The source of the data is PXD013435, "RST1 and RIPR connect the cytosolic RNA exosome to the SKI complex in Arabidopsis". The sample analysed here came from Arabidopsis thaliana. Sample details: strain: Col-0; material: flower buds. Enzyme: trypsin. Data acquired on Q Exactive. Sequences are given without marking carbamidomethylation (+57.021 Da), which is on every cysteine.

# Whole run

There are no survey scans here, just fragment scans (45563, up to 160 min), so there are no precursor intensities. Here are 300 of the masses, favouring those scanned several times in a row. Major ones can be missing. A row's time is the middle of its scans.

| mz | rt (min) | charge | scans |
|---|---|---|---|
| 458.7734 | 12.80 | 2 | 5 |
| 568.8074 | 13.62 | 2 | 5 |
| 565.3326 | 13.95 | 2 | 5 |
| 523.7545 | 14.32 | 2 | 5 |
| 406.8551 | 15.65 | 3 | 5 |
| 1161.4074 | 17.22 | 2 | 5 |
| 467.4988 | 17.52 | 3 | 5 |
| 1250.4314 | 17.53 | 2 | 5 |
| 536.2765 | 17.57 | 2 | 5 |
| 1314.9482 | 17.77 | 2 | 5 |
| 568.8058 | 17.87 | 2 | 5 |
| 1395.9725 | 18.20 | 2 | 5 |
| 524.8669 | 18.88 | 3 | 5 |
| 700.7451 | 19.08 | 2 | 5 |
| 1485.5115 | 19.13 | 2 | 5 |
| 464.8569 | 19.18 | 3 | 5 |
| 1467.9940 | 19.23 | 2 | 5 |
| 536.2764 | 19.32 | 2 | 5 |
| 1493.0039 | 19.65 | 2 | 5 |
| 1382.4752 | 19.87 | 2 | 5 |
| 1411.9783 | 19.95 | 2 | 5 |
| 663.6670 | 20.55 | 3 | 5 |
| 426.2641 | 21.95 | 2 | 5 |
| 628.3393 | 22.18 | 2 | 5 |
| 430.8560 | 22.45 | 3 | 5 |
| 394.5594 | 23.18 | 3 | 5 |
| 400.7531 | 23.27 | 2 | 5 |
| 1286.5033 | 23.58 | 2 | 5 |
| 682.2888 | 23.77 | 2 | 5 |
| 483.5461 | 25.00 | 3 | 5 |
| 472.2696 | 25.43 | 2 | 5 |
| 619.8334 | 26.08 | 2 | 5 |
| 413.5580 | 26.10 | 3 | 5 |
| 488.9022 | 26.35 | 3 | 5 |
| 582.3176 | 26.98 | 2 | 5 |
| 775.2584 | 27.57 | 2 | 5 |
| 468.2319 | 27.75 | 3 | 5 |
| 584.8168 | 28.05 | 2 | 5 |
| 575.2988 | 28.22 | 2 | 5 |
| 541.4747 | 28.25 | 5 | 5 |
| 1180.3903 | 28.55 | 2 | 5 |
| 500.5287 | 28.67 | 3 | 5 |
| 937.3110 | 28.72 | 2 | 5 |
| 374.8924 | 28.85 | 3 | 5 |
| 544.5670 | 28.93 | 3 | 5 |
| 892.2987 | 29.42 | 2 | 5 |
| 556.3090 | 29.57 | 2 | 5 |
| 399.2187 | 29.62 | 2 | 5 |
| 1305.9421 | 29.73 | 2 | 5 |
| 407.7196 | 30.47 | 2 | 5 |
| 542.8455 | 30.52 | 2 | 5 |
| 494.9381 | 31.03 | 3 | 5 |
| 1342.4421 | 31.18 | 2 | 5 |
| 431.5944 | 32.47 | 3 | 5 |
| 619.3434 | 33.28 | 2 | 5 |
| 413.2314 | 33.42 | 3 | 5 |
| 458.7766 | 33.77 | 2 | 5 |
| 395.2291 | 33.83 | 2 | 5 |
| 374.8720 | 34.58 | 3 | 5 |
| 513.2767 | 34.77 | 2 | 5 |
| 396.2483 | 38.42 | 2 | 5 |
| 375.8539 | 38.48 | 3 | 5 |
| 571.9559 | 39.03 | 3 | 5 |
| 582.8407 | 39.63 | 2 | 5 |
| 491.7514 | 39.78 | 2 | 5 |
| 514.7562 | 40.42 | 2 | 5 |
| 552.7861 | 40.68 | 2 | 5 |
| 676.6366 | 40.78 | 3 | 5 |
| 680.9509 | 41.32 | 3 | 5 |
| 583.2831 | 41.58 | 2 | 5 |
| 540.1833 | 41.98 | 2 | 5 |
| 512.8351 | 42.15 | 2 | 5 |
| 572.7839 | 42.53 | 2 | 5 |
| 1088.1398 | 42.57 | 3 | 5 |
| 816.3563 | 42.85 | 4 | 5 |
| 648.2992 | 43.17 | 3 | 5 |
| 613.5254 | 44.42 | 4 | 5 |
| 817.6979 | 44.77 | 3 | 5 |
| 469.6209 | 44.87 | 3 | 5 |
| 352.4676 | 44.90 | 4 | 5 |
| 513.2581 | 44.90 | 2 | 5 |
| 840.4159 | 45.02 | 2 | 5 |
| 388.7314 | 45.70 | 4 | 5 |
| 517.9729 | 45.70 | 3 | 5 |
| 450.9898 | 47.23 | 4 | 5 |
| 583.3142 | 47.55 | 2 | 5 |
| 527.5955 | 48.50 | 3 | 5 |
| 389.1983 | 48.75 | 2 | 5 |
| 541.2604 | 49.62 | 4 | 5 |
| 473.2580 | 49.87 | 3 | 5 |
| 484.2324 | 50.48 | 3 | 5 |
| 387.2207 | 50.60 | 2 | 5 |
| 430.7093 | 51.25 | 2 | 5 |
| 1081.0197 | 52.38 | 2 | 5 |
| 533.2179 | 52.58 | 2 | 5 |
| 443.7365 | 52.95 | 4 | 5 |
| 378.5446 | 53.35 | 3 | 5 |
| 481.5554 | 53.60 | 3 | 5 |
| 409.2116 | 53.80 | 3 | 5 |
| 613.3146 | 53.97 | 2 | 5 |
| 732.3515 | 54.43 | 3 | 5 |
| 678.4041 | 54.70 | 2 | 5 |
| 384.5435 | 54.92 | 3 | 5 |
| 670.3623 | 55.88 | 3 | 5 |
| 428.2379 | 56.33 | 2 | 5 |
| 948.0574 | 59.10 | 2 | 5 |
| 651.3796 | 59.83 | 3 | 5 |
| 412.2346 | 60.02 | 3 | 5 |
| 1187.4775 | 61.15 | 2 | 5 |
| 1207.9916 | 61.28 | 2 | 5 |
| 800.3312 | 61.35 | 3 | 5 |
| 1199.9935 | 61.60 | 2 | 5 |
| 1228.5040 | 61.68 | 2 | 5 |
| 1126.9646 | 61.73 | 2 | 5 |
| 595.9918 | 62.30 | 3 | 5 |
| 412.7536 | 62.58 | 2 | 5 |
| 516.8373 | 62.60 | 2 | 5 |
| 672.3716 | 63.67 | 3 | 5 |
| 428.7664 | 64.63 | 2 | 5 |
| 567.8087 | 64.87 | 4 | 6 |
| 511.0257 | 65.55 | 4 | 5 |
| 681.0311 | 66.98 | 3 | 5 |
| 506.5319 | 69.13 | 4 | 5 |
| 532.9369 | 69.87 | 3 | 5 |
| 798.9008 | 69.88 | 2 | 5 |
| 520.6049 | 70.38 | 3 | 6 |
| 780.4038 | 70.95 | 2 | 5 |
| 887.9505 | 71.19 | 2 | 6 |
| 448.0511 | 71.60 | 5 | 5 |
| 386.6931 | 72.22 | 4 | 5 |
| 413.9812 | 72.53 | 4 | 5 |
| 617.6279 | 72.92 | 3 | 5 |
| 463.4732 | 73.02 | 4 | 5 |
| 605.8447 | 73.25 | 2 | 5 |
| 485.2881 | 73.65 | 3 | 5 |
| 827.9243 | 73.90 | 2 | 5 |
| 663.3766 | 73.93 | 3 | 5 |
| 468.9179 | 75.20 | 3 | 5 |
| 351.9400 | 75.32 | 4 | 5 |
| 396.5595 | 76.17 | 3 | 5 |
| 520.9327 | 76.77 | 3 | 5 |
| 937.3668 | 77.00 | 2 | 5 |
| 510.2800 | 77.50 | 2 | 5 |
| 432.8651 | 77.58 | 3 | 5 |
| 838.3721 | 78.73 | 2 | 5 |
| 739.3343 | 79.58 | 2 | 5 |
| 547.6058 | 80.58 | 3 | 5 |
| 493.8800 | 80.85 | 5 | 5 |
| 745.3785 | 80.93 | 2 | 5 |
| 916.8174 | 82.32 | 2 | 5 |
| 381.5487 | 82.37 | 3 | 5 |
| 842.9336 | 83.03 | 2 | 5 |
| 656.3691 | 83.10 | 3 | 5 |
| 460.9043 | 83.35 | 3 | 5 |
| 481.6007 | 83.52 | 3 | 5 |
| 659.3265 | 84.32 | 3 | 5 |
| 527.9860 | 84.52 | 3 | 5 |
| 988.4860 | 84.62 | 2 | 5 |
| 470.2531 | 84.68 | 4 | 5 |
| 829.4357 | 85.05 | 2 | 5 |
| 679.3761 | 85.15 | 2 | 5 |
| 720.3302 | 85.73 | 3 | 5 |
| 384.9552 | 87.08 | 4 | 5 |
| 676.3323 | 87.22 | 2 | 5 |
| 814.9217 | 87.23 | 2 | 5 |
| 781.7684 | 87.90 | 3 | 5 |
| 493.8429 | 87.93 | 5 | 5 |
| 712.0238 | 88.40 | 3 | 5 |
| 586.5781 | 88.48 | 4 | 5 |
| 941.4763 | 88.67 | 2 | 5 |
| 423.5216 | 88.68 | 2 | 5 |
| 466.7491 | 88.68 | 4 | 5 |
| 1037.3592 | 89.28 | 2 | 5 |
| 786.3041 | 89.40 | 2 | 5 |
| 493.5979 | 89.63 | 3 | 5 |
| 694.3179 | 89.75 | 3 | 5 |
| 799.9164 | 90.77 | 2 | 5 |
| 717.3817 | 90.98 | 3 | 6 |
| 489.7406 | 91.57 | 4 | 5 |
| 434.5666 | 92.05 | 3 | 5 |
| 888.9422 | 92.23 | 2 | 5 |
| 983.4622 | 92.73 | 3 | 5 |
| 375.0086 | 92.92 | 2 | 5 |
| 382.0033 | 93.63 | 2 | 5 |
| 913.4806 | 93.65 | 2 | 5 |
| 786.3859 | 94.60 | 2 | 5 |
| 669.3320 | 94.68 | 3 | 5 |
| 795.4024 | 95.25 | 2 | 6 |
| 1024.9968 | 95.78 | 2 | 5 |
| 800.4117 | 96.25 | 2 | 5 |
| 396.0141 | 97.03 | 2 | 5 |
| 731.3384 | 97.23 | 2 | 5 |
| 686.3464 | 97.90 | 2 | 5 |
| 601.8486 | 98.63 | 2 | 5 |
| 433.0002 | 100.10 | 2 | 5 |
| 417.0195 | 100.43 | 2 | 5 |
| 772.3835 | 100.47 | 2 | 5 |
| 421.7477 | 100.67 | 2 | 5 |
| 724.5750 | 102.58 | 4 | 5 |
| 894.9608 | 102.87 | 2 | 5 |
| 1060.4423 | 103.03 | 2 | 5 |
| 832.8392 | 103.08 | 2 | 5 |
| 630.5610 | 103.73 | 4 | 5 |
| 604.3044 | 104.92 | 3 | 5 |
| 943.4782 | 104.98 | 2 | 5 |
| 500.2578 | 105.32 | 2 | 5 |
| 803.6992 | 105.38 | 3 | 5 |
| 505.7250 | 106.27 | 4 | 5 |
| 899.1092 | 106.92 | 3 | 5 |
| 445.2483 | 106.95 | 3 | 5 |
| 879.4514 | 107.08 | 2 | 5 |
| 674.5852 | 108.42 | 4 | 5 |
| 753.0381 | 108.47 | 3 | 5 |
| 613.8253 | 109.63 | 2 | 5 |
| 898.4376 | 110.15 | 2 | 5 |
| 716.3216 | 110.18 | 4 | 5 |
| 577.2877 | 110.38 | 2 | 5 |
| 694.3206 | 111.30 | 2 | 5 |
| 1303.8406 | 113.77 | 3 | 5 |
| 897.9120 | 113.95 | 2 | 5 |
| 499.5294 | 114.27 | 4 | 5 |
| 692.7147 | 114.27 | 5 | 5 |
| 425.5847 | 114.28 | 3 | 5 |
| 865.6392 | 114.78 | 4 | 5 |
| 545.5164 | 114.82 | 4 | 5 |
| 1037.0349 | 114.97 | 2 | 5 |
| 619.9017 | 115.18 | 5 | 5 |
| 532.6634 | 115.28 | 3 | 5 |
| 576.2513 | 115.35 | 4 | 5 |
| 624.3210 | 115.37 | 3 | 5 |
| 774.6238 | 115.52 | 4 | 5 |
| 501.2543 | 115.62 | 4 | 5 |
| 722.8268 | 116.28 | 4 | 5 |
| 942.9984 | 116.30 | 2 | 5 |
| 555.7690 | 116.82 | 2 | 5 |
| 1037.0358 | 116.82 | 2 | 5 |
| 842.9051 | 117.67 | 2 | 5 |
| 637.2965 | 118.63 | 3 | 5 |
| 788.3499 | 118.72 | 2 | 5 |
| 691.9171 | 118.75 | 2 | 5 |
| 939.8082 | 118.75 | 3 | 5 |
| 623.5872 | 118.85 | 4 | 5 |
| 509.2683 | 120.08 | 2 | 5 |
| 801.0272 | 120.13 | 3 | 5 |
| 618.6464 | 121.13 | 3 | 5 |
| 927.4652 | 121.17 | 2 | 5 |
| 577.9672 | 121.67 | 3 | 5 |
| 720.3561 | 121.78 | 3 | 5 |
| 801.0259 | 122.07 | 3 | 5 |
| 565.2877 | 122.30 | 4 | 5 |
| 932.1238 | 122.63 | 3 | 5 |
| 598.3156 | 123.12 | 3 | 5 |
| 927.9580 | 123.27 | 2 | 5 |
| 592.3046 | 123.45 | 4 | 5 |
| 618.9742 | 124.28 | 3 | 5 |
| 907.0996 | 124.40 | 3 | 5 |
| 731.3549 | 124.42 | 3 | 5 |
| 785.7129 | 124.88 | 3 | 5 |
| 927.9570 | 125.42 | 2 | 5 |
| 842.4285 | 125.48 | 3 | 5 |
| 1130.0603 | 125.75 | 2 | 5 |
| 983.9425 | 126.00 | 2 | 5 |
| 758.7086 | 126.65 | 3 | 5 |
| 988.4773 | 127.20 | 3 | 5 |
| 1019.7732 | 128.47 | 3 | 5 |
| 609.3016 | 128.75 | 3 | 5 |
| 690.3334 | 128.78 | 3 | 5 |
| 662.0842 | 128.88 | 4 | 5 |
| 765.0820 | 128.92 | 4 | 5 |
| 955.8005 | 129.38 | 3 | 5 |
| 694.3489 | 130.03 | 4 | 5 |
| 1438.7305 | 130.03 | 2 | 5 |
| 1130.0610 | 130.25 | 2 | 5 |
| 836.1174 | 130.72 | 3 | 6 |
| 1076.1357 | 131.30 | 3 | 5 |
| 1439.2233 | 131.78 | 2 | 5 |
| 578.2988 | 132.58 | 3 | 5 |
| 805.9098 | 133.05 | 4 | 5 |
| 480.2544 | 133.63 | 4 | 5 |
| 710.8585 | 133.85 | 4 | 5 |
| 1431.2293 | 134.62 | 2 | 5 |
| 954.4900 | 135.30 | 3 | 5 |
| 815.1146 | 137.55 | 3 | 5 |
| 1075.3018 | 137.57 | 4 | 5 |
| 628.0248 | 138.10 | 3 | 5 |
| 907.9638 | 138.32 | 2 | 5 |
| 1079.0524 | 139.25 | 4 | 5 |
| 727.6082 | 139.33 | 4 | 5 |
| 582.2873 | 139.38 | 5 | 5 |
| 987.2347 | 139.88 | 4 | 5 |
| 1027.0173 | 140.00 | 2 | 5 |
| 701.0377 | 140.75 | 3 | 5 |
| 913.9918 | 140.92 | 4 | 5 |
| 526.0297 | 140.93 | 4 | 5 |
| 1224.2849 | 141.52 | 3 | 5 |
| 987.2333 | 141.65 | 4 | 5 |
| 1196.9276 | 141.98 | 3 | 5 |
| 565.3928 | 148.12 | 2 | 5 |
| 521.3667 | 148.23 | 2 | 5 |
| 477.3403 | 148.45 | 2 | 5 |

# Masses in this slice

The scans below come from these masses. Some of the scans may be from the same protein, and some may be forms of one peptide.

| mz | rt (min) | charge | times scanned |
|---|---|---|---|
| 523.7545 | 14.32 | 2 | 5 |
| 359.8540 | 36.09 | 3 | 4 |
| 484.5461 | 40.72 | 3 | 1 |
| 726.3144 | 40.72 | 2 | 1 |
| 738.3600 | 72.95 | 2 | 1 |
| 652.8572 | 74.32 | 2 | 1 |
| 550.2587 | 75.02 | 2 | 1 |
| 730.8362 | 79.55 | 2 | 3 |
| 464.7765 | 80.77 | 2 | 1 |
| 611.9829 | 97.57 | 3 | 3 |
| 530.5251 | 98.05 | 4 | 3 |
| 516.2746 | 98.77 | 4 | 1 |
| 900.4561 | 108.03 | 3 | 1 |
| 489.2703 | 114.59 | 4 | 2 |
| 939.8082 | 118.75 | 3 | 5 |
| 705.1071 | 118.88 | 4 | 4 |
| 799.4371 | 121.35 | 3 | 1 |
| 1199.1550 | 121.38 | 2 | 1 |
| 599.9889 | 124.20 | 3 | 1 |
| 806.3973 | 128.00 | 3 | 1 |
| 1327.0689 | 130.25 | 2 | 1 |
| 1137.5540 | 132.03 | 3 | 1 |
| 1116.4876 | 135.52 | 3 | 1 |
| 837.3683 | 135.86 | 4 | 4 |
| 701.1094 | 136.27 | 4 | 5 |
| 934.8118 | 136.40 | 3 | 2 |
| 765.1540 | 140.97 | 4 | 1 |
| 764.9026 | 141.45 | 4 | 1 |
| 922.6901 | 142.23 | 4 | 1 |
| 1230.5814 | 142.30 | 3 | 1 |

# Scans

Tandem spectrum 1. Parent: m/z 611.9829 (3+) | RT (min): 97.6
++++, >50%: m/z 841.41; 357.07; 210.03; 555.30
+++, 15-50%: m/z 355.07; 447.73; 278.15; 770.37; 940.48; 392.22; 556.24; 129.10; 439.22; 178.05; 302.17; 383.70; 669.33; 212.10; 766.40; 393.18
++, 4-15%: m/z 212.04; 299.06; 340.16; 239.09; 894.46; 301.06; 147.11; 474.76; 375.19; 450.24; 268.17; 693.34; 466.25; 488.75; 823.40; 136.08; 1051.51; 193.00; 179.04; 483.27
Candidate: HKFAAPNQVATIYDMK
P(correct): 0.99
Ions assigned:
* 129.10 = y1-H2O
* 136.08 = imm Y
* 147.11 = y1
* 212.10 = int PN
* 278.15 = y2
* 340.16 = int PNQ
* 375.19 = b7-NH3 2+
* 383.70 = b7 2+
* 393.18 = y3
* 439.22 = b8-NH3 2+
* 447.73 = b8 2+
* 488.75 = b9-NH3 2+
* 555.30 = b5
* 556.24 = y4
* 669.33 = y5
* 766.40 = b7
* 770.37 = y6
* 823.40 = y7-H2O
* 841.41 = y7
* 894.46 = b8
* 940.48 = y8
* 1051.51 = y9-NH3

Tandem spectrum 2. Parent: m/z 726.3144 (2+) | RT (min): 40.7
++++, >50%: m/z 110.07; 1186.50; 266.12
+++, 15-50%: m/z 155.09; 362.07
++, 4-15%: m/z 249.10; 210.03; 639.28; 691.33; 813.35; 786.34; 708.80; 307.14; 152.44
Candidate: HQGDEVFSGSTCK
P(correct): 0.90
Ions assigned:
* 110.07 = imm H
* 249.10 = b2-NH3
* 266.12 = b2
* 307.14 = y2
* 639.28 = y6
* 786.34 = y7
* 813.35 = b7
* 1186.50 = y11

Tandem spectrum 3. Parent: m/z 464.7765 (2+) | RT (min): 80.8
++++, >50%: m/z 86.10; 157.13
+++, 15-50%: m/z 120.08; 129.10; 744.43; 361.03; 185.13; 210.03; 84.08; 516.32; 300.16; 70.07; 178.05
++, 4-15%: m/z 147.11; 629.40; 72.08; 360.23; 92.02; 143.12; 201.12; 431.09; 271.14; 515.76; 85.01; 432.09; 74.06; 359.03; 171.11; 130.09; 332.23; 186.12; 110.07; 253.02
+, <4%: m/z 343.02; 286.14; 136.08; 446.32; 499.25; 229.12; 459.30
Candidate: ALDLGVNVK
P(correct): 0.99
Ions assigned:
* 72.08 = imm V
* 84.08 = imm K-NH3
* 86.10 = imm L/I
* 129.10 = y1-H2O
* 130.09 = y1-NH3
* 143.12 = int LG-CO
* 147.11 = y1
* 157.13 = a2
* 171.11 = int LG
* 185.13 = b2
* 201.12 = int LD-CO
* 229.12 = int LD
* 271.14 = int GVN
* 286.14 = int DLG
* 300.16 = b3
* 360.23 = y3
* 459.30 = y4
* 516.32 = y5
* 629.40 = y6
* 744.43 = y7

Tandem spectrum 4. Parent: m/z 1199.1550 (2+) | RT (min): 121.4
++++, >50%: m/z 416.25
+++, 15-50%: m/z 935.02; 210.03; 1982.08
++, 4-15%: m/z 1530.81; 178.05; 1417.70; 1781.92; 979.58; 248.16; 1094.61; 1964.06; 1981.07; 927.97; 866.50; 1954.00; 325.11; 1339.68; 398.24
Candidate: LLEGDPLKIDQSALTGESLPATK at M+1
P(correct): 0.90
Ions assigned:
* 248.16 = y2
* 398.24 = y4-H2O
* 416.25 = y4
* 866.50 = b8
* 935.02 = y18 2+
* 979.58 = b9
* 1094.61 = b10
* 1417.70 = y14
* 1530.81 = y15
* 1964.06 = b19-NH3
* 1981.07 = b19
* 1982.08 = b19 13C

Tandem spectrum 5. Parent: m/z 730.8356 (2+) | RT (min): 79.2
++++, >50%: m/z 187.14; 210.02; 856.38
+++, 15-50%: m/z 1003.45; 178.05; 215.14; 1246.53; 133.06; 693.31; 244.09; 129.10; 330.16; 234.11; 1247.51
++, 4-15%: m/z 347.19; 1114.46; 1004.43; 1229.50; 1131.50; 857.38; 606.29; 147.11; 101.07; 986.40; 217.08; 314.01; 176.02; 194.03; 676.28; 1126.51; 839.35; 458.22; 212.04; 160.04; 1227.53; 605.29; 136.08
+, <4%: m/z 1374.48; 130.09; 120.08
Candidate: TLDQFYSRDTTN
P(correct): 0.99
Ions assigned:
* 101.07 = imm Q
* 120.08 = imm F
* 133.06 = y1
* 136.08 = imm Y
* 187.14 = a2
* 215.14 = b2
* 217.08 = y2-NH3
* 234.11 = y2
* 244.09 = int DQ
* 330.16 = b3
* 458.22 = b4
* 605.29 = b5
* 606.29 = y5
* 676.28 = y6-NH3
* 693.31 = y6
* 839.35 = y7-NH3
* 856.38 = y7
* 1003.45 = y8
* 1126.51 = b9
* 1131.50 = y9
* 1229.50 = y10-NH3
* 1246.53 = y10

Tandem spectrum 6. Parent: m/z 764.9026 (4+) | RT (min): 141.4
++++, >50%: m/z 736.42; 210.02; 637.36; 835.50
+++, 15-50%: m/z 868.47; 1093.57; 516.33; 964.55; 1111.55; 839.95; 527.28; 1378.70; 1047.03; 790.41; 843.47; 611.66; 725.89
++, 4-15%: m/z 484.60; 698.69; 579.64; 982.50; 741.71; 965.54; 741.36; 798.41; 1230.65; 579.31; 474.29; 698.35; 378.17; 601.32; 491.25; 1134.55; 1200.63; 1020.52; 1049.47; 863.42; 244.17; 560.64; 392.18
Candidate: VRFIPTEKNDIHEVGPMEEVVYDLVK
P(correct): 0.99
Ions assigned:
* 378.17 = int VYD
* 392.18 = int YDL
* 474.29 = y4
* 491.25 = int EVVY
* 516.33 = b4
* 527.28 = b13 3+
* 579.31 = b15 3+
* 579.64 = b15 3+ 13C
* 611.66 = b16 3+
* 637.36 = y5
* 698.35 = b18 3+
* 698.69 = b18 3+ 13C
* 725.89 = b12 2+
* 736.42 = y6
* 741.36 = b19 3+
* 790.41 = b13 2+
* 835.50 = y7
* 839.95 = b14 2+
* 843.47 = b7
* 863.42 = y15-H2O 2+
* 868.47 = b15 2+
* 964.55 = y8
* 982.50 = b17 2+
* 1047.03 = b18 2+
* 1093.57 = y9
* 1111.55 = b19 2+
* 1200.63 = b10
* 1378.70 = y12

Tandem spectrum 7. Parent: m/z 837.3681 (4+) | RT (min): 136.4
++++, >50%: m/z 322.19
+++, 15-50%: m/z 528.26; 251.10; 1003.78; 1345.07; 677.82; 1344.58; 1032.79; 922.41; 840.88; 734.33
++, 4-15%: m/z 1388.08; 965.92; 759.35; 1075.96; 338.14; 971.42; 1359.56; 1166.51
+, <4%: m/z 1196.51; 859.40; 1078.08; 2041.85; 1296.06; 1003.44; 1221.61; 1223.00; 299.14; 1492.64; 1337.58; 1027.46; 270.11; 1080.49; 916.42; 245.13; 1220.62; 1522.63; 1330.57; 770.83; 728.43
Candidate: SYSPFVDREDGYSYYYPSDWREFDFR
P(correct): 0.90
Ions assigned:
* 245.13 = int PF
* 251.10 = b2
* 322.19 = y2
* 338.14 = b3
* 528.26 = y7 2+
* 677.82 = y10 2+
* 759.35 = y11 2+
* 840.88 = y12 2+
* 922.41 = y13 2+
* 965.92 = y14 2+
* 971.42 = y22 3+
* 1003.78 = y23 3+
* 1032.79 = y24 3+
* 1075.96 = y16 2+
* 1196.51 = b10
* 1337.58 = y10-NH3

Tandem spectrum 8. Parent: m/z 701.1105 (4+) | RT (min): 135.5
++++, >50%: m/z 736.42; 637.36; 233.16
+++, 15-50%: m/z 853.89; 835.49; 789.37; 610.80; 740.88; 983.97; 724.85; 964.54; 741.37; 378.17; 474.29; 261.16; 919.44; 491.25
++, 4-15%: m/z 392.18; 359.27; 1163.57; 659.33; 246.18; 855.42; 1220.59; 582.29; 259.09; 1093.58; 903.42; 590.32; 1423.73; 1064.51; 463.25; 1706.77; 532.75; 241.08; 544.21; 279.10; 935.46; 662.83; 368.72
Against scan 6, the neutral mass is about 255.17 Da lighter. Shared peaks include scan 6's y4, y5, y6, y7, y8 and y9. Shifted by that mass, divided by the ion's charge: scan 6's b4 to 261.16 (b2 here), b13 2+ to 662.83 (b11 2+ here), b15 2+ to 740.88 (b13 2+ here), b18 2+ to 919.44 (b16 2+ here), b19 2+ to 983.97 (b17 2+ here).
Candidate: FIPTEKNDIHEVGPMEEVVYDLVK
P(correct): 0.99
Ions assigned:
* 233.16 = a2
* 241.08 = int EE-H2O
* 246.18 = y2
* 259.09 = int EE
* 261.16 = b2
* 279.10 = int YD
* 359.27 = y3
* 368.72 = y6 2+
* 378.17 = int VYD
* 392.18 = int YDL
* 474.29 = y4
* 491.25 = int EVVY
* 637.36 = y5
* 662.83 = b11 2+
* 736.42 = y6
* 740.88 = b13 2+
* 835.49 = y7
* 919.44 = b16 2+
* 964.54 = y8
* 983.97 = b17 2+
* 1093.58 = y9
* 1163.57 = y20-NH3 2+
* 1423.73 = b12

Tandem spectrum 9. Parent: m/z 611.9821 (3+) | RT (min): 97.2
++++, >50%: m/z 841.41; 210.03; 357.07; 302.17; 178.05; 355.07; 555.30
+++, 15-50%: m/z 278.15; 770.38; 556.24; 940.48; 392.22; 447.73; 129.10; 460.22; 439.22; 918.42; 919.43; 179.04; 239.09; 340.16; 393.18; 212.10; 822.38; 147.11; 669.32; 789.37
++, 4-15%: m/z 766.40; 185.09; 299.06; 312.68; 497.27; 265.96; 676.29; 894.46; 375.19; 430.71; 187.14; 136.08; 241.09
Same precursor as scan 1 and at about the same time. Recurring here: scan 1's y1, y2, y3, y4, y5, y6, y7 and y8.
Candidate: HKFAAPNQVATIYDMK
P(correct): 0.99
Ions assigned:
* 129.10 = y1-H2O
* 136.08 = imm Y
* 147.11 = y1
* 278.15 = y2
* 340.16 = int PNQ
* 375.19 = b7-NH3 2+
* 393.18 = y3
* 439.22 = b8-NH3 2+
* 447.73 = b8 2+
* 497.27 = b9 2+
* 555.30 = b5
* 556.24 = y4
* 669.32 = y5
* 766.40 = b7
* 770.38 = y6
* 841.41 = y7
* 894.46 = b8
* 940.48 = y8

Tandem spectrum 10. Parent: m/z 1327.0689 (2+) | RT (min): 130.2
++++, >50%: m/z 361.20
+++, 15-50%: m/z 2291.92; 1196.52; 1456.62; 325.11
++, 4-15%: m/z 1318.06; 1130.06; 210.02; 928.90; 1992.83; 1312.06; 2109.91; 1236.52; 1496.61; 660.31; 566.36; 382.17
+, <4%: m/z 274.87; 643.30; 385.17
Candidate: SYSPFVDREDGYSYYYPSDWR at M+1
P(correct): 0.90
Ions assigned:
* 361.20 = y2
* 660.31 = y5
* 928.90 = y14 2+
* 1196.52 = b10
* 1236.52 = y9
* 1318.06 = p-NH3 2+
* 1456.62 = y11
* 1992.83 = b16
* 2291.92 = b19

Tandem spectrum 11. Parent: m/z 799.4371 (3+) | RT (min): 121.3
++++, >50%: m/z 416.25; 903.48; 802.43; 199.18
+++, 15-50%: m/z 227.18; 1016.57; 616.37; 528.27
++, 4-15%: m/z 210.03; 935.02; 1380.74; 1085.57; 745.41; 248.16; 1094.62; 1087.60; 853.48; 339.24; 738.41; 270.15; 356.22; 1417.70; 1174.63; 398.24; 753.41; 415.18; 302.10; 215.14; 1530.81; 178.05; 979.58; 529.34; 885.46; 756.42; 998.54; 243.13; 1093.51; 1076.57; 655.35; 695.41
Candidate: LLEGDPLKIDQSALTGESLPATK
P(correct): 0.99
Ions assigned:
* 199.18 = a2
* 215.14 = int LT
* 227.18 = b2
* 243.13 = int LE
* 248.16 = y2
* 270.15 = int PAT
* 302.10 = int EGD
* 339.24 = int PLK
* 356.22 = b3
* 398.24 = y4-H2O
* 415.18 = int LEGD
* 416.25 = y4
* 528.27 = b5
* 529.34 = y5
* 616.37 = y6
* 655.35 = b12 2+
* 695.41 = int PLKIDQ
* 738.41 = b7
* 745.41 = y7
* 802.43 = y8
* 885.46 = y9-H2O
* 903.48 = y9
* 935.02 = y18 2+
* 979.58 = b9
* 998.54 = y10-H2O
* 1016.57 = y10
* 1076.57 = y21-H2O 2+
* 1085.57 = y21 2+
* 1087.60 = y11
* 1094.62 = b10
* 1174.63 = y12
* 1380.74 = b13
* 1417.70 = y14
* 1530.81 = y15

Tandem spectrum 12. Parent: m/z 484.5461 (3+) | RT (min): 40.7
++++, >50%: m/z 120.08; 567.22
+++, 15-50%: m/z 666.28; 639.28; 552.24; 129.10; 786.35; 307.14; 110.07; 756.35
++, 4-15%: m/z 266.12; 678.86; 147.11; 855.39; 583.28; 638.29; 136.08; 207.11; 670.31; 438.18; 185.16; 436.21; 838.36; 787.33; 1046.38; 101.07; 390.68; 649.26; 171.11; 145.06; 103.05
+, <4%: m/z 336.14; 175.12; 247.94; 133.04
The same neutral mass as scan 2, in a different charge state and at about the same time. Recurring here: that scan's b2, y2, y6 and y7.
Candidate: HQGDEVFSGSTCK
P(correct): 0.99
Ions assigned:
* 101.07 = imm Q
* 110.07 = imm H
* 120.08 = imm F
* 129.10 = y1-H2O
* 133.04 = imm C(cam)
* 145.06 = int SG
* 147.11 = y1
* 266.12 = b2
* 307.14 = y2
* 438.18 = b4
* 552.24 = y5
* 567.22 = b5
* 638.29 = a6
* 639.28 = y6
* 649.26 = b6-NH3
* 666.28 = b6
* 786.35 = y7

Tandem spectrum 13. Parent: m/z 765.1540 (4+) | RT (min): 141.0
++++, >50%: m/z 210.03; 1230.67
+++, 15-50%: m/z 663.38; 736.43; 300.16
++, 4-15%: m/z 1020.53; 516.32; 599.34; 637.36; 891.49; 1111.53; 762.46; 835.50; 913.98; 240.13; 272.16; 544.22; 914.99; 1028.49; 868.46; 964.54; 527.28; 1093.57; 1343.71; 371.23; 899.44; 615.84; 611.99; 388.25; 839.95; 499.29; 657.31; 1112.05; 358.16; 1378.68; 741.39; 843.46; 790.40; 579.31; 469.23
Candidate: VRFIPTEKNDIHEVGPMEEVVYDLVK at M+1
P(correct): 0.90
Ions assigned:
* 527.28 = b13 3+
* 579.31 = b15 3+
* 637.36 = y5
* 736.43 = y6
* 790.40 = b13 2+
* 835.50 = y7
* 839.95 = b14 2+
* 843.46 = b7
* 868.46 = b15 2+
* 964.54 = y8
* 1093.57 = y9
* 1111.53 = b19 2+
* 1378.68 = y12

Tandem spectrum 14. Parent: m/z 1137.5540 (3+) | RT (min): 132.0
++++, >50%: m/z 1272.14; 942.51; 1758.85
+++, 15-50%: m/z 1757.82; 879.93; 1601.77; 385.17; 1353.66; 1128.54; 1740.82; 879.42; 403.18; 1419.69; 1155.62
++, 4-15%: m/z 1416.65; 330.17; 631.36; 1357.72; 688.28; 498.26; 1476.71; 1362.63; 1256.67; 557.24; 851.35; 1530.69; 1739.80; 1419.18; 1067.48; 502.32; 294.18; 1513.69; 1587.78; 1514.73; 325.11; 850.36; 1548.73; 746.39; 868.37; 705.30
Candidate: LGMGTNMYPSSSLLENKDDTTGGVPVDELIEK
P(correct): 0.90
Ions assigned:
* 502.32 = y4
* 557.24 = b6-NH3
* 631.36 = y5
* 688.28 = b7-NH3
* 705.30 = b7
* 746.39 = y6
* 850.36 = b8-H2O
* 851.35 = b8-NH3
* 868.37 = b8
* 942.51 = y8
* 1155.62 = y11
* 1256.67 = y12
* 1272.14 = y24 2+
* 1353.66 = y25 2+
* 1357.72 = y13
* 1419.18 = y26 2+
* 1419.69 = y26 2+ 13C
* 1587.78 = y15

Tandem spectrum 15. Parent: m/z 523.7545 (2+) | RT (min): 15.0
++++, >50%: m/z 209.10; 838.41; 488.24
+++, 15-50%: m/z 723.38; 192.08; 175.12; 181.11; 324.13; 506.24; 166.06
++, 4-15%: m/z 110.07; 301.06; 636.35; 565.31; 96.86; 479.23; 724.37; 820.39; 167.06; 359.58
Candidate: AHDSAFKDR
P(correct): 0.99
Ions assigned:
* 110.07 = imm H
* 175.12 = y1
* 181.11 = a2
* 209.10 = b2
* 324.13 = b3
* 479.23 = y8-H2O 2+
* 488.24 = y8 2+
* 565.31 = y4
* 636.35 = y5
* 723.38 = y6
* 820.39 = y7-H2O
* 838.41 = y7

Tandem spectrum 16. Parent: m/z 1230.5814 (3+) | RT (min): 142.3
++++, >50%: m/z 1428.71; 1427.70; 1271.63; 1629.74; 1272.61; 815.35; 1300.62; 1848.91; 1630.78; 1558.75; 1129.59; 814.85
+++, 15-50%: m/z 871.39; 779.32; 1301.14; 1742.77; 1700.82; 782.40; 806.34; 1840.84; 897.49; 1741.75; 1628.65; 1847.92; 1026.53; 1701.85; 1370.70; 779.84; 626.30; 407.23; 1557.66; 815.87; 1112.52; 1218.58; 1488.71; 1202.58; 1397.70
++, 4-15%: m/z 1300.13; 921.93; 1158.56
Candidate: SDNLLEHQEDDNFAIVFAAMGVNMETAQFFKR at M+2
P(correct): 0.90
Ions assigned:
* 779.32 = b13 2+
* 806.34 = b14-NH3 2+
* 814.85 = b14 2+
* 815.35 = b14 2+ 13C
* 871.39 = b15 2+
* 897.49 = y7
* 1026.53 = y8
* 1271.63 = y10
* 1370.70 = y11
* 1427.70 = y12
* 1428.71 = y12 13C
* 1557.66 = b13
* 1558.75 = y13
* 1628.65 = b14
* 1629.74 = y28 2+
* 1700.82 = y15
* 1741.75 = b15
* 1742.77 = b15 13C
* 1840.84 = b16
* 1847.92 = y16
* 1848.91 = y16 13C

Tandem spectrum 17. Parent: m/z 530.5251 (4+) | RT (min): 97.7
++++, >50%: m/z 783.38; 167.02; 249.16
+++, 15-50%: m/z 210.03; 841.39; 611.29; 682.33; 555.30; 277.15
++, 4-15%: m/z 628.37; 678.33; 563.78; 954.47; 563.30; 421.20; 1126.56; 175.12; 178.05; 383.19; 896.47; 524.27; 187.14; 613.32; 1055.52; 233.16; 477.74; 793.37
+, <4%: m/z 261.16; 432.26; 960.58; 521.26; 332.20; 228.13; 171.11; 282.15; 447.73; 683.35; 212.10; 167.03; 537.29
Compared with scan 1, this peptide measures about 285.14 Da heavier. Recurring here: scan 1's b5 and b8 2+. Shifted by that mass: that scan's y1 to 432.26 (y3 here), y2 to 563.30 (y4 here), y3 to 678.33 (y5 here), y4 to 841.39 (y6 here), y5 to 954.47 (y7 here).
Candidate: HKFAAPNQVATIYDMKER
P(correct): 0.99
Ions assigned:
* 175.12 = y1
* 282.15 = y4 2+
* 421.20 = y6 2+
* 432.26 = y3
* 447.73 = b8 2+
* 477.74 = y7 2+
* 555.30 = b5
* 563.30 = y4
* 563.78 = y9 2+
* 613.32 = y10 2+
* 678.33 = y5
* 841.39 = y6
* 954.47 = y7
* 1055.52 = y8
* 1126.56 = y9

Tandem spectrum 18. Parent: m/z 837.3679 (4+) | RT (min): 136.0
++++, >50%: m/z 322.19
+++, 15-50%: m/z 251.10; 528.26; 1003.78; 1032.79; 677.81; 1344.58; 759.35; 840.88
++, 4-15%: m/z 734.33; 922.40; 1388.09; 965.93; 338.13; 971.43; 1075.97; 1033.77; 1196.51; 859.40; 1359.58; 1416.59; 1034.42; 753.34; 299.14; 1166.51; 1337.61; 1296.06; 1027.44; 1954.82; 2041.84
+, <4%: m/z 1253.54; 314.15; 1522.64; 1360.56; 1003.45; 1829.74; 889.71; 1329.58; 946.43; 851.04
Same precursor as scan 7 and at about the same time. Shared peaks include scan 7's y11 2+, y12 2+, y13 2+, y14 2+, y16 2+, y22 3+, y23 3+ and y24 3+.
Candidate: SYSPFVDREDGYSYYYPSDWREFDFR
P(correct): 0.99
Ions assigned:
* 251.10 = b2
* 322.19 = y2
* 338.13 = b3
* 528.26 = y7 2+
* 677.81 = y10 2+
* 759.35 = y11 2+
* 840.88 = y12 2+
* 851.04 = y19 3+
* 922.40 = y13 2+
* 965.93 = y14 2+
* 971.43 = y22 3+
* 1003.78 = y23 3+
* 1032.79 = y24 3+
* 1075.97 = y16 2+
* 1196.51 = b10
* 1253.54 = b11
* 1337.61 = y10-NH3
* 1416.59 = b12
* 1829.74 = b15

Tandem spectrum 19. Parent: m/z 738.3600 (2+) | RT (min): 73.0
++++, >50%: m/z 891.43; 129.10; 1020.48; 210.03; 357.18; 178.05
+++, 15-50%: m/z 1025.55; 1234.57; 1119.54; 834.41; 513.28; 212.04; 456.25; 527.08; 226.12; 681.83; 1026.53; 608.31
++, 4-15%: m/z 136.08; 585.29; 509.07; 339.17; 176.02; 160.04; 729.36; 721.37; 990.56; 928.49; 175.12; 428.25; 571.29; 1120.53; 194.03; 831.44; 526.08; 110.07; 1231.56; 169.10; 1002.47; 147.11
Candidate: [+42.0106]-AKDVEGPEGFQTR
P(correct): 0.99
Ions assigned:
* 175.12 = y1
* 339.17 = b3-H2O
* 357.18 = b3
* 428.25 = a4
* 456.25 = b4
* 585.29 = b5
* 608.31 = y5
* 681.83 = y12 2+
* 729.36 = p-H2O 2+
* 834.41 = y7
* 891.43 = y8
* 1002.47 = y9-H2O
* 1020.48 = y9
* 1119.54 = y10
* 1234.57 = y11

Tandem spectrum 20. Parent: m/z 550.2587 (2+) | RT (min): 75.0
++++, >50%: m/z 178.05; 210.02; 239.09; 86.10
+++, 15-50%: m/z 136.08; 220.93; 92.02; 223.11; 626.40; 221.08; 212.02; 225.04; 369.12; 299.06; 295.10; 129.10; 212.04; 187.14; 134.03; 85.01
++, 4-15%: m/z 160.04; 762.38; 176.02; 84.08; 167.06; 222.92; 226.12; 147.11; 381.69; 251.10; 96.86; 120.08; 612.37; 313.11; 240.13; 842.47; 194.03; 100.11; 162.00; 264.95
Candidate: not identified

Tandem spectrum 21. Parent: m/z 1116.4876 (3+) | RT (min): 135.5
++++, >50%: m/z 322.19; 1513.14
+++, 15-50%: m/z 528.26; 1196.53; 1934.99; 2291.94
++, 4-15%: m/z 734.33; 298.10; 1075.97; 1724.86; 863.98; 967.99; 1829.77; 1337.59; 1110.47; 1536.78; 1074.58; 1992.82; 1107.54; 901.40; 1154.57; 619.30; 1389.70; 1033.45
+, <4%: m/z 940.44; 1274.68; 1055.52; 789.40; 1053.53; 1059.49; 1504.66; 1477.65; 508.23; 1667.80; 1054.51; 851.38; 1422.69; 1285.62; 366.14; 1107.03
Candidate: SYSPFVDREDGYSYYYPSDWREFDFR at M+1
P(correct): 0.60
Ions assigned:
* 322.19 = y2
* 528.26 = y7 2+
* 619.30 = int WREF
* 1055.52 = y7
* 1075.97 = y16 2+
* 1110.47 = p-NH3 3+
* 1196.53 = b10
* 1337.59 = y10-NH3
* 1513.14 = b24 2+
* 1829.77 = b15
* 1992.82 = b16
* 2291.94 = b19

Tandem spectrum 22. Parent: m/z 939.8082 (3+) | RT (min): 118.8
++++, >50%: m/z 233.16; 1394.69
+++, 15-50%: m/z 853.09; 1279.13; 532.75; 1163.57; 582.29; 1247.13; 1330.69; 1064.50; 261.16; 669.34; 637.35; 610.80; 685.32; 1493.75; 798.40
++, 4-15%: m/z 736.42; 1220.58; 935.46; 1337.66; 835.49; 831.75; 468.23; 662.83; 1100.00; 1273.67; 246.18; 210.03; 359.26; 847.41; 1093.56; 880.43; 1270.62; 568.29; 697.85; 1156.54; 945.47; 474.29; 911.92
Relative to scan 8, this peptide measures about 15.99 Da heavier. Recurring here: that scan's b11 2+, y2, y3, y4, y5, y6, y7 and y9.
Candidate: FIPTEKNDIHEVGPM[+15.9949]EEVVYDLVK
P(correct): 0.98
Ions assigned:
* 233.16 = a2
* 246.18 = y2
* 261.16 = b2
* 359.26 = y3
* 474.29 = y4
* 637.35 = y5
* 662.83 = b11 2+
* 669.34 = y11 2+
* 685.32 = int PTEKND
* 697.85 = y12 2+
* 736.42 = y6
* 835.49 = y7
* 853.09 = y22 3+
* 880.43 = y15 2+
* 945.47 = b8
* 1093.56 = y9
* 1163.57 = b20-H2O 2+
* 1247.13 = y22-CH4SO 2+
* 1270.62 = y22-NH3 2+
* 1273.67 = y11-CH4SO
* 1279.13 = y22 2+
* 1330.69 = y12-CH4SO
* 1337.66 = y11
* 1394.69 = y12
* 1493.75 = y13

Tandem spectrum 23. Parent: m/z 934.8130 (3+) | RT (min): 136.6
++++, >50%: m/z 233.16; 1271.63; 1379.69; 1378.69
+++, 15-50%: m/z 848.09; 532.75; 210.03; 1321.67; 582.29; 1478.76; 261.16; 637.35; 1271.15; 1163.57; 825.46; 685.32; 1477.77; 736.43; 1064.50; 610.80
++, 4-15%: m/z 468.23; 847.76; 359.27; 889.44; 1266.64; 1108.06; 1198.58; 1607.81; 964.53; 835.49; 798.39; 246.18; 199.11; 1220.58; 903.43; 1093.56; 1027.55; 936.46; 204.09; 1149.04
Candidate: FIPTEKNDIHEVGPMEEVVYDLVK at M+1
P(correct): 0.60
Could also be: FIPTEKN[+0.9840]DIHEVGPMEEVVYDLVK 0.25
The 1 Da shift has two readings: isotope or deamidation.
Ions assigned for the leading candidate:
* 199.11 = int PT
* 233.16 = a2
* 246.18 = y2
* 261.16 = b2
* 359.27 = y3
* 637.35 = y5
* 685.32 = int PTEKND
* 736.43 = y6
* 835.49 = y7
* 847.76 = y22 3+
* 848.09 = y22 3+ 13C
* 964.53 = y8
* 1093.56 = y9
* 1163.57 = y20-NH3 2+
* 1271.15 = y22 2+
* 1321.67 = y11
* 1378.69 = y12
* 1379.69 = y12 13C
* 1477.77 = y13
* 1478.76 = y13 13C

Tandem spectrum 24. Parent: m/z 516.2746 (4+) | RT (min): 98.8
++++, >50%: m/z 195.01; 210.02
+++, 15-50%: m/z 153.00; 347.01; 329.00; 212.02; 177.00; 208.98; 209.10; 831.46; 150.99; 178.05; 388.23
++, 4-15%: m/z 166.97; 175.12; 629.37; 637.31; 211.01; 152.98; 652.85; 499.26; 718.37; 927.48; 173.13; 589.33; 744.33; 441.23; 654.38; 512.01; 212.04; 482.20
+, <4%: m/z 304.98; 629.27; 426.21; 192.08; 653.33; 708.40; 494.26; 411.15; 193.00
Candidate: AHDSAFKDRYLQLQNVR at M+1
P(correct): 0.90
Ions assigned:
* 175.12 = y1
* 209.10 = b2
* 388.23 = y3
* 482.20 = b5
* 499.26 = y4-NH3
* 629.27 = b6
* 629.37 = y5

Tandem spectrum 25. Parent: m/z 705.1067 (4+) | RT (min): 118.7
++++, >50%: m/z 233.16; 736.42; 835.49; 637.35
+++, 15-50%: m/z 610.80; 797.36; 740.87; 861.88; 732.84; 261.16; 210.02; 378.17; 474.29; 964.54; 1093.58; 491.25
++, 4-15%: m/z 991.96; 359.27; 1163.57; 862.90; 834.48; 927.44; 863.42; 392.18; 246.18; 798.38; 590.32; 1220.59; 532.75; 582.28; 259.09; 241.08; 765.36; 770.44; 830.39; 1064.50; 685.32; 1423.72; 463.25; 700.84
Same neutral mass as scan 22, in a different charge state and at about the same time. The peaks in common include scan 22's b2, y2, y3, y4, y5, y6, y7 and y9.
Candidate: FIPTEKNDIHEVGPM[+15.9949]EEVVYDLVK
P(correct): 0.90
Ions assigned:
* 233.16 = a2
* 241.08 = int EE-H2O
* 246.18 = y2
* 259.09 = int EE
* 261.16 = b2
* 359.27 = y3
* 378.17 = int VYD
* 392.18 = int YDL
* 474.29 = y4
* 491.25 = int EVVY
* 637.35 = y5
* 685.32 = int PTEKND
* 700.84 = p-NH3 4+
* 736.42 = y6
* 740.87 = b13 2+
* 835.49 = y7
* 927.44 = b16 2+
* 964.54 = y8
* 991.96 = b17 2+
* 1093.58 = y9
* 1423.72 = b12

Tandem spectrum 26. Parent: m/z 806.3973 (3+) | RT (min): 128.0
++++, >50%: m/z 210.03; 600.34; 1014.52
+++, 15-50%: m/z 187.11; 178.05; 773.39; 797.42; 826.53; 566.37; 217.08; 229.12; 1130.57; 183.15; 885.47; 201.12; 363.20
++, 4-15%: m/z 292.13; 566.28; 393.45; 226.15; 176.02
Candidate: VEN[+0.9840]QDAIDTSIVNMLGDPKEAR at M+1
P(correct): 0.30
Could also be: VENQDAIDTSIVNMLGDPKEAR at M+2 0.20; VENQ[+0.9840]DAIDTSIVNMLGDPKEAR at M+1 0.05
The 1 Da shift has two readings: isotope or deamidation.
Ions assigned for the leading candidate:
* 201.12 = a2
* 229.12 = b2
* 600.34 = y5
* 885.47 = y8
* 1130.57 = y10

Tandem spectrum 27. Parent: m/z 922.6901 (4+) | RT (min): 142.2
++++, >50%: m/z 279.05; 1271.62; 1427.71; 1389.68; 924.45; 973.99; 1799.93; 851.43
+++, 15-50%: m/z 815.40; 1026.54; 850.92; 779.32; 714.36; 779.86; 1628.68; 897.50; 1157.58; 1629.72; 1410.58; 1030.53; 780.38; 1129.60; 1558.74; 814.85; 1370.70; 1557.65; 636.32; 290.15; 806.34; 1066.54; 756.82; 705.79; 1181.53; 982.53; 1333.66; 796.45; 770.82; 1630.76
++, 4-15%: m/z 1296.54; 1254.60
Candidate: SDNLLEHQEDDNFAIVFAAMGVNMETAQFFKR
P(correct): 0.99
Ions assigned:
* 290.15 = int FAA
* 636.32 = y10 2+
* 705.79 = b12 2+
* 714.36 = y12 2+
* 770.82 = b13-NH3 2+
* 779.32 = b13 2+
* 796.45 = y6
* 806.34 = b14-NH3 2+
* 814.85 = b14 2+
* 815.40 = y14 2+
* 850.92 = y15 2+
* 897.50 = y7
* 924.45 = y16 2+
* 973.99 = y17 2+
* 1026.54 = y8
* 1030.53 = y18 2+
* 1157.58 = y9
* 1254.60 = y10-NH3
* 1271.62 = y10
* 1296.54 = b11
* 1370.70 = y11
* 1410.58 = b12
* 1427.71 = y12
* 1557.65 = b13
* 1558.74 = y13
* 1628.68 = b14

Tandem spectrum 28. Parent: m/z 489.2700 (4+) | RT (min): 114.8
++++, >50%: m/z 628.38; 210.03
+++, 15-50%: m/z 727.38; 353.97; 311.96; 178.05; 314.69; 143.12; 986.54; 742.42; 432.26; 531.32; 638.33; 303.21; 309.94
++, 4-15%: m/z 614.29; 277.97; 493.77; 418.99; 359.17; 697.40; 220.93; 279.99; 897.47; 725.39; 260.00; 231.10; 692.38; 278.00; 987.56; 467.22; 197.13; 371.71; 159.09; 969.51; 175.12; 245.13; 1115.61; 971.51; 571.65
Candidate: AGITEVHFLPFNPVEKR
P(correct): 0.99
Ions assigned:
* 175.12 = y1
* 303.21 = y2
* 314.69 = y5 2+
* 359.17 = int PFN
* 371.71 = y6 2+
* 432.26 = y3
* 467.22 = int TEVH
* 493.77 = y8 2+
* 531.32 = y4
* 571.65 = y14 3+
* 628.38 = y5
* 692.38 = y11 2+
* 725.39 = y6-NH3
* 742.42 = y6
* 969.51 = y8-NH3
* 986.54 = y8

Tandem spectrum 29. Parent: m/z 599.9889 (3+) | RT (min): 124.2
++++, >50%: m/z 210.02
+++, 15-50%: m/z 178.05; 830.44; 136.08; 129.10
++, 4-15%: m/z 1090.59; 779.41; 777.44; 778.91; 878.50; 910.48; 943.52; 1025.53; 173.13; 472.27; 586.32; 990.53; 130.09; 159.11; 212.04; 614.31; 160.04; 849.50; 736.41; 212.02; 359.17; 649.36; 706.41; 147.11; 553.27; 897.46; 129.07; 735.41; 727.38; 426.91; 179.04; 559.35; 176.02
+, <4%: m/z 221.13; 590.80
Compared with scan 28, the neutral mass is about 156.11 Da lighter. Moved by the same mass: that scan's y2 to 147.11 (y1 here), y5 to 472.27 (y4 here), y6 to 586.32 (y5 here), y8 to 830.44 (y7 here).
Candidate: AGITEVHFLPFNPVEK
P(correct): 0.99
Ions assigned:
* 129.07 = b2
* 129.10 = y1-H2O
* 130.09 = y1-NH3
* 147.11 = y1
* 359.17 = int PFN
* 472.27 = y4
* 586.32 = y5
* 778.91 = y13 2+
* 779.41 = y13 2+ 13C
* 830.44 = y7
* 943.52 = y8
* 1090.59 = y9

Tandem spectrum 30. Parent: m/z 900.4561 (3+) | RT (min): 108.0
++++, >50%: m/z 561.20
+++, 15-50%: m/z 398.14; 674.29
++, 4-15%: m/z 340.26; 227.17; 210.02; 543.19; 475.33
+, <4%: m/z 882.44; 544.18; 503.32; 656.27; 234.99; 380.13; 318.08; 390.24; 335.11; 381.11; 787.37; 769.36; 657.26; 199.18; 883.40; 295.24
Candidate: no confident match

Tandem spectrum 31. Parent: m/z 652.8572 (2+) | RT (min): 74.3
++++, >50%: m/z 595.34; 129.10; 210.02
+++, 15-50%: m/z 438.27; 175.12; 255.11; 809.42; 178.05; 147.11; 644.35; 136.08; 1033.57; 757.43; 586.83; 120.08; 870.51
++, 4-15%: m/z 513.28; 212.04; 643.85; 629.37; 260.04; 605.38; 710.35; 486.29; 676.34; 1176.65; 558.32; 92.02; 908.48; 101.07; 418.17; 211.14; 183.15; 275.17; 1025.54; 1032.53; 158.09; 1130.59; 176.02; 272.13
Candidate: DRYLQLQNVR
P(correct): 0.99
Ions assigned:
* 101.07 = imm Q
* 136.08 = imm Y
* 158.09 = y1-NH3
* 175.12 = y1
* 255.11 = b2-NH3
* 272.13 = b2
* 418.17 = b3-NH3
* 586.83 = y9-NH3 2+
* 595.34 = y9 2+
* 629.37 = y5
* 643.85 = p-H2O 2+
* 644.35 = p-NH3 2+
* 676.34 = b5
* 757.43 = y6
* 870.51 = y7
* 1033.57 = y8
* 1130.59 = b9

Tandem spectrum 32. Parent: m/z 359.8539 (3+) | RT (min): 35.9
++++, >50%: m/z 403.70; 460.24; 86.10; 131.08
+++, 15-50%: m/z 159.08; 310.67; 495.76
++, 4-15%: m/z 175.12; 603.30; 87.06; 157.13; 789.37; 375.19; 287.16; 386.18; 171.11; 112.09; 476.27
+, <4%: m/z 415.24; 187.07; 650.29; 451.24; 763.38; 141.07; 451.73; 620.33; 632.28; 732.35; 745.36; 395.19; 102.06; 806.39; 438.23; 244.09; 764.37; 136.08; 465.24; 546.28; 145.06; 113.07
Candidate: SAIGEGMTRR
P(correct): 0.99
Ions assigned:
* 86.10 = imm L/I
* 102.06 = imm E
* 112.09 = imm R-NH3
* 131.08 = a2
* 141.07 = b2-H2O
* 159.08 = b2
* 171.11 = int IG
* 175.12 = y1
* 187.07 = int GE
* 244.09 = int GEG
* 310.67 = y5 2+
* 375.19 = y6 2+
* 395.19 = y7-NH3 2+
* 403.70 = y7 2+
* 415.24 = y3-NH3
* 451.24 = y8-H2O 2+
* 451.73 = y8-NH3 2+
* 460.24 = y8 2+
* 495.76 = y9 2+
* 546.28 = y4-NH3
* 603.30 = y5-NH3
* 620.33 = y5
* 732.35 = y6-NH3
* 789.37 = y7-NH3
* 806.39 = y7

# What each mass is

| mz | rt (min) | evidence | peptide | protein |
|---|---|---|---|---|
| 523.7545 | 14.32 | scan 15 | AHDSAFKDR | PNSL1 |
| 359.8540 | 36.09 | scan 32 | SAIGEGMTRR | VHA-B2 |
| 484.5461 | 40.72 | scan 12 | HQGDEVFSGSTCK | AHA6 |
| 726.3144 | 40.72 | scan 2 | HQGDEVFSGSTCK | AHA6 |
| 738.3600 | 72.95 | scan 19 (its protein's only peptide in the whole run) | [+42.0106]-AKDVEGPEGFQTR | PIP2-2 (rests on one peptide) |
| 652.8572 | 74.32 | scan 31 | DRYLQLQNVR | PNSL1 |
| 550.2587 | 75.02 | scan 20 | unlabelled | - |
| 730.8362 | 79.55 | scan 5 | TLDQFYSRDTTN | VHA-B2 |
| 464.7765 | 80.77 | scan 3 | ALDLGVNVK | AHA6 (or a close relative) |
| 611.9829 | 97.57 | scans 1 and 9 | HKFAAPNQVATIYDMK | PNSL1 |
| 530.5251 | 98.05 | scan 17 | HKFAAPNQVATIYDMKER | PNSL1 |
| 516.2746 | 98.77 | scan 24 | AHDSAFKDRYLQLQNVR at M+1 | PNSL1 |
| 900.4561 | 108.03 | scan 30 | unlabelled | - |
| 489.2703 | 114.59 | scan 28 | AGITEVHFLPFNPVEKR | AHA6 |
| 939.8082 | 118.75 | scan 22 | FIPTEKNDIHEVGPM[+15.9949]EEVVYDLVK | PNSL1 |
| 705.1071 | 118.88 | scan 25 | FIPTEKNDIHEVGPM[+15.9949]EEVVYDLVK | PNSL1 |
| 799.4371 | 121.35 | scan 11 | LLEGDPLKIDQSALTGESLPATK | AHA6 |
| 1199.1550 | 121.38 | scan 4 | LLEGDPLKIDQSALTGESLPATK at M+1 | AHA6 |
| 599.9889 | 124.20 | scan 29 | AGITEVHFLPFNPVEK | AHA6 |
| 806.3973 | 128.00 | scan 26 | VEN[+0.9840]QDAIDTSIVNMLGDPKEAR at M+1 (only a guess) | AHA6, if the peptide is right |
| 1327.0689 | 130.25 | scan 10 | SYSPFVDREDGYSYYYPSDWR at M+1 | PNSL1 |
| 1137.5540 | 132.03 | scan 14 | LGMGTNMYPSSSLLENKDDTTGGVPVDELIEK | AHA6 |
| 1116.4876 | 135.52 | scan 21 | SYSPFVDREDGYSYYYPSDWREFDFR at M+1 (uncertain) | PNSL1, if the peptide is right |
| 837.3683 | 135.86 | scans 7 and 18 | SYSPFVDREDGYSYYYPSDWREFDFR | PNSL1 |
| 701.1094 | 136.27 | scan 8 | FIPTEKNDIHEVGPMEEVVYDLVK | PNSL1 |
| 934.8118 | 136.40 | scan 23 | FIPTEKNDIHEVGPMEEVVYDLVK at M+1 (uncertain) | PNSL1 |
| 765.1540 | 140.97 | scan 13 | VRFIPTEKNDIHEVGPMEEVVYDLVK at M+1 | PNSL1 |
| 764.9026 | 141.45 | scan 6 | VRFIPTEKNDIHEVGPMEEVVYDLVK | PNSL1 |
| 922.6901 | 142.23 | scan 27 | SDNLLEHQEDDNFAIVFAAMGVNMETAQFFKR | VHA-B2 |
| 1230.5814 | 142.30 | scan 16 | SDNLLEHQEDDNFAIVFAAMGVNMETAQFFKR at M+2 | VHA-B2 |

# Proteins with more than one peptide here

- Scans 1, 6, 7, 8, 9, 10, 13, 15, 17, 18, 22, 23, 24, 25 and 31: 9 peptides of Photosynthetic NDH subunit of lumenal location 1, chloroplastic (PNSL1, O80634). These scans cover residues 87-173 of its 238 residues. Scan 21 may belong here too.
- Scans 2, 3, 4, 11, 12, 14, 28 and 29: 6 peptides of ATPase 6, plasma membrane-type (AHA6, Q9SH76). These scans cover residues 171-206, 393-409, 503-511 and 528-559 of its 949 residues. 1 of the peptides could also come from a close relative. Scan 26 may belong here too.
- Scans 5, 16, 27 and 32: 3 peptides of V-type proton ATPase subunit B2 (VHA-B2, Q9SZN1). These scans cover residues 192-223, 381-390 and 476-487 of its 487 residues.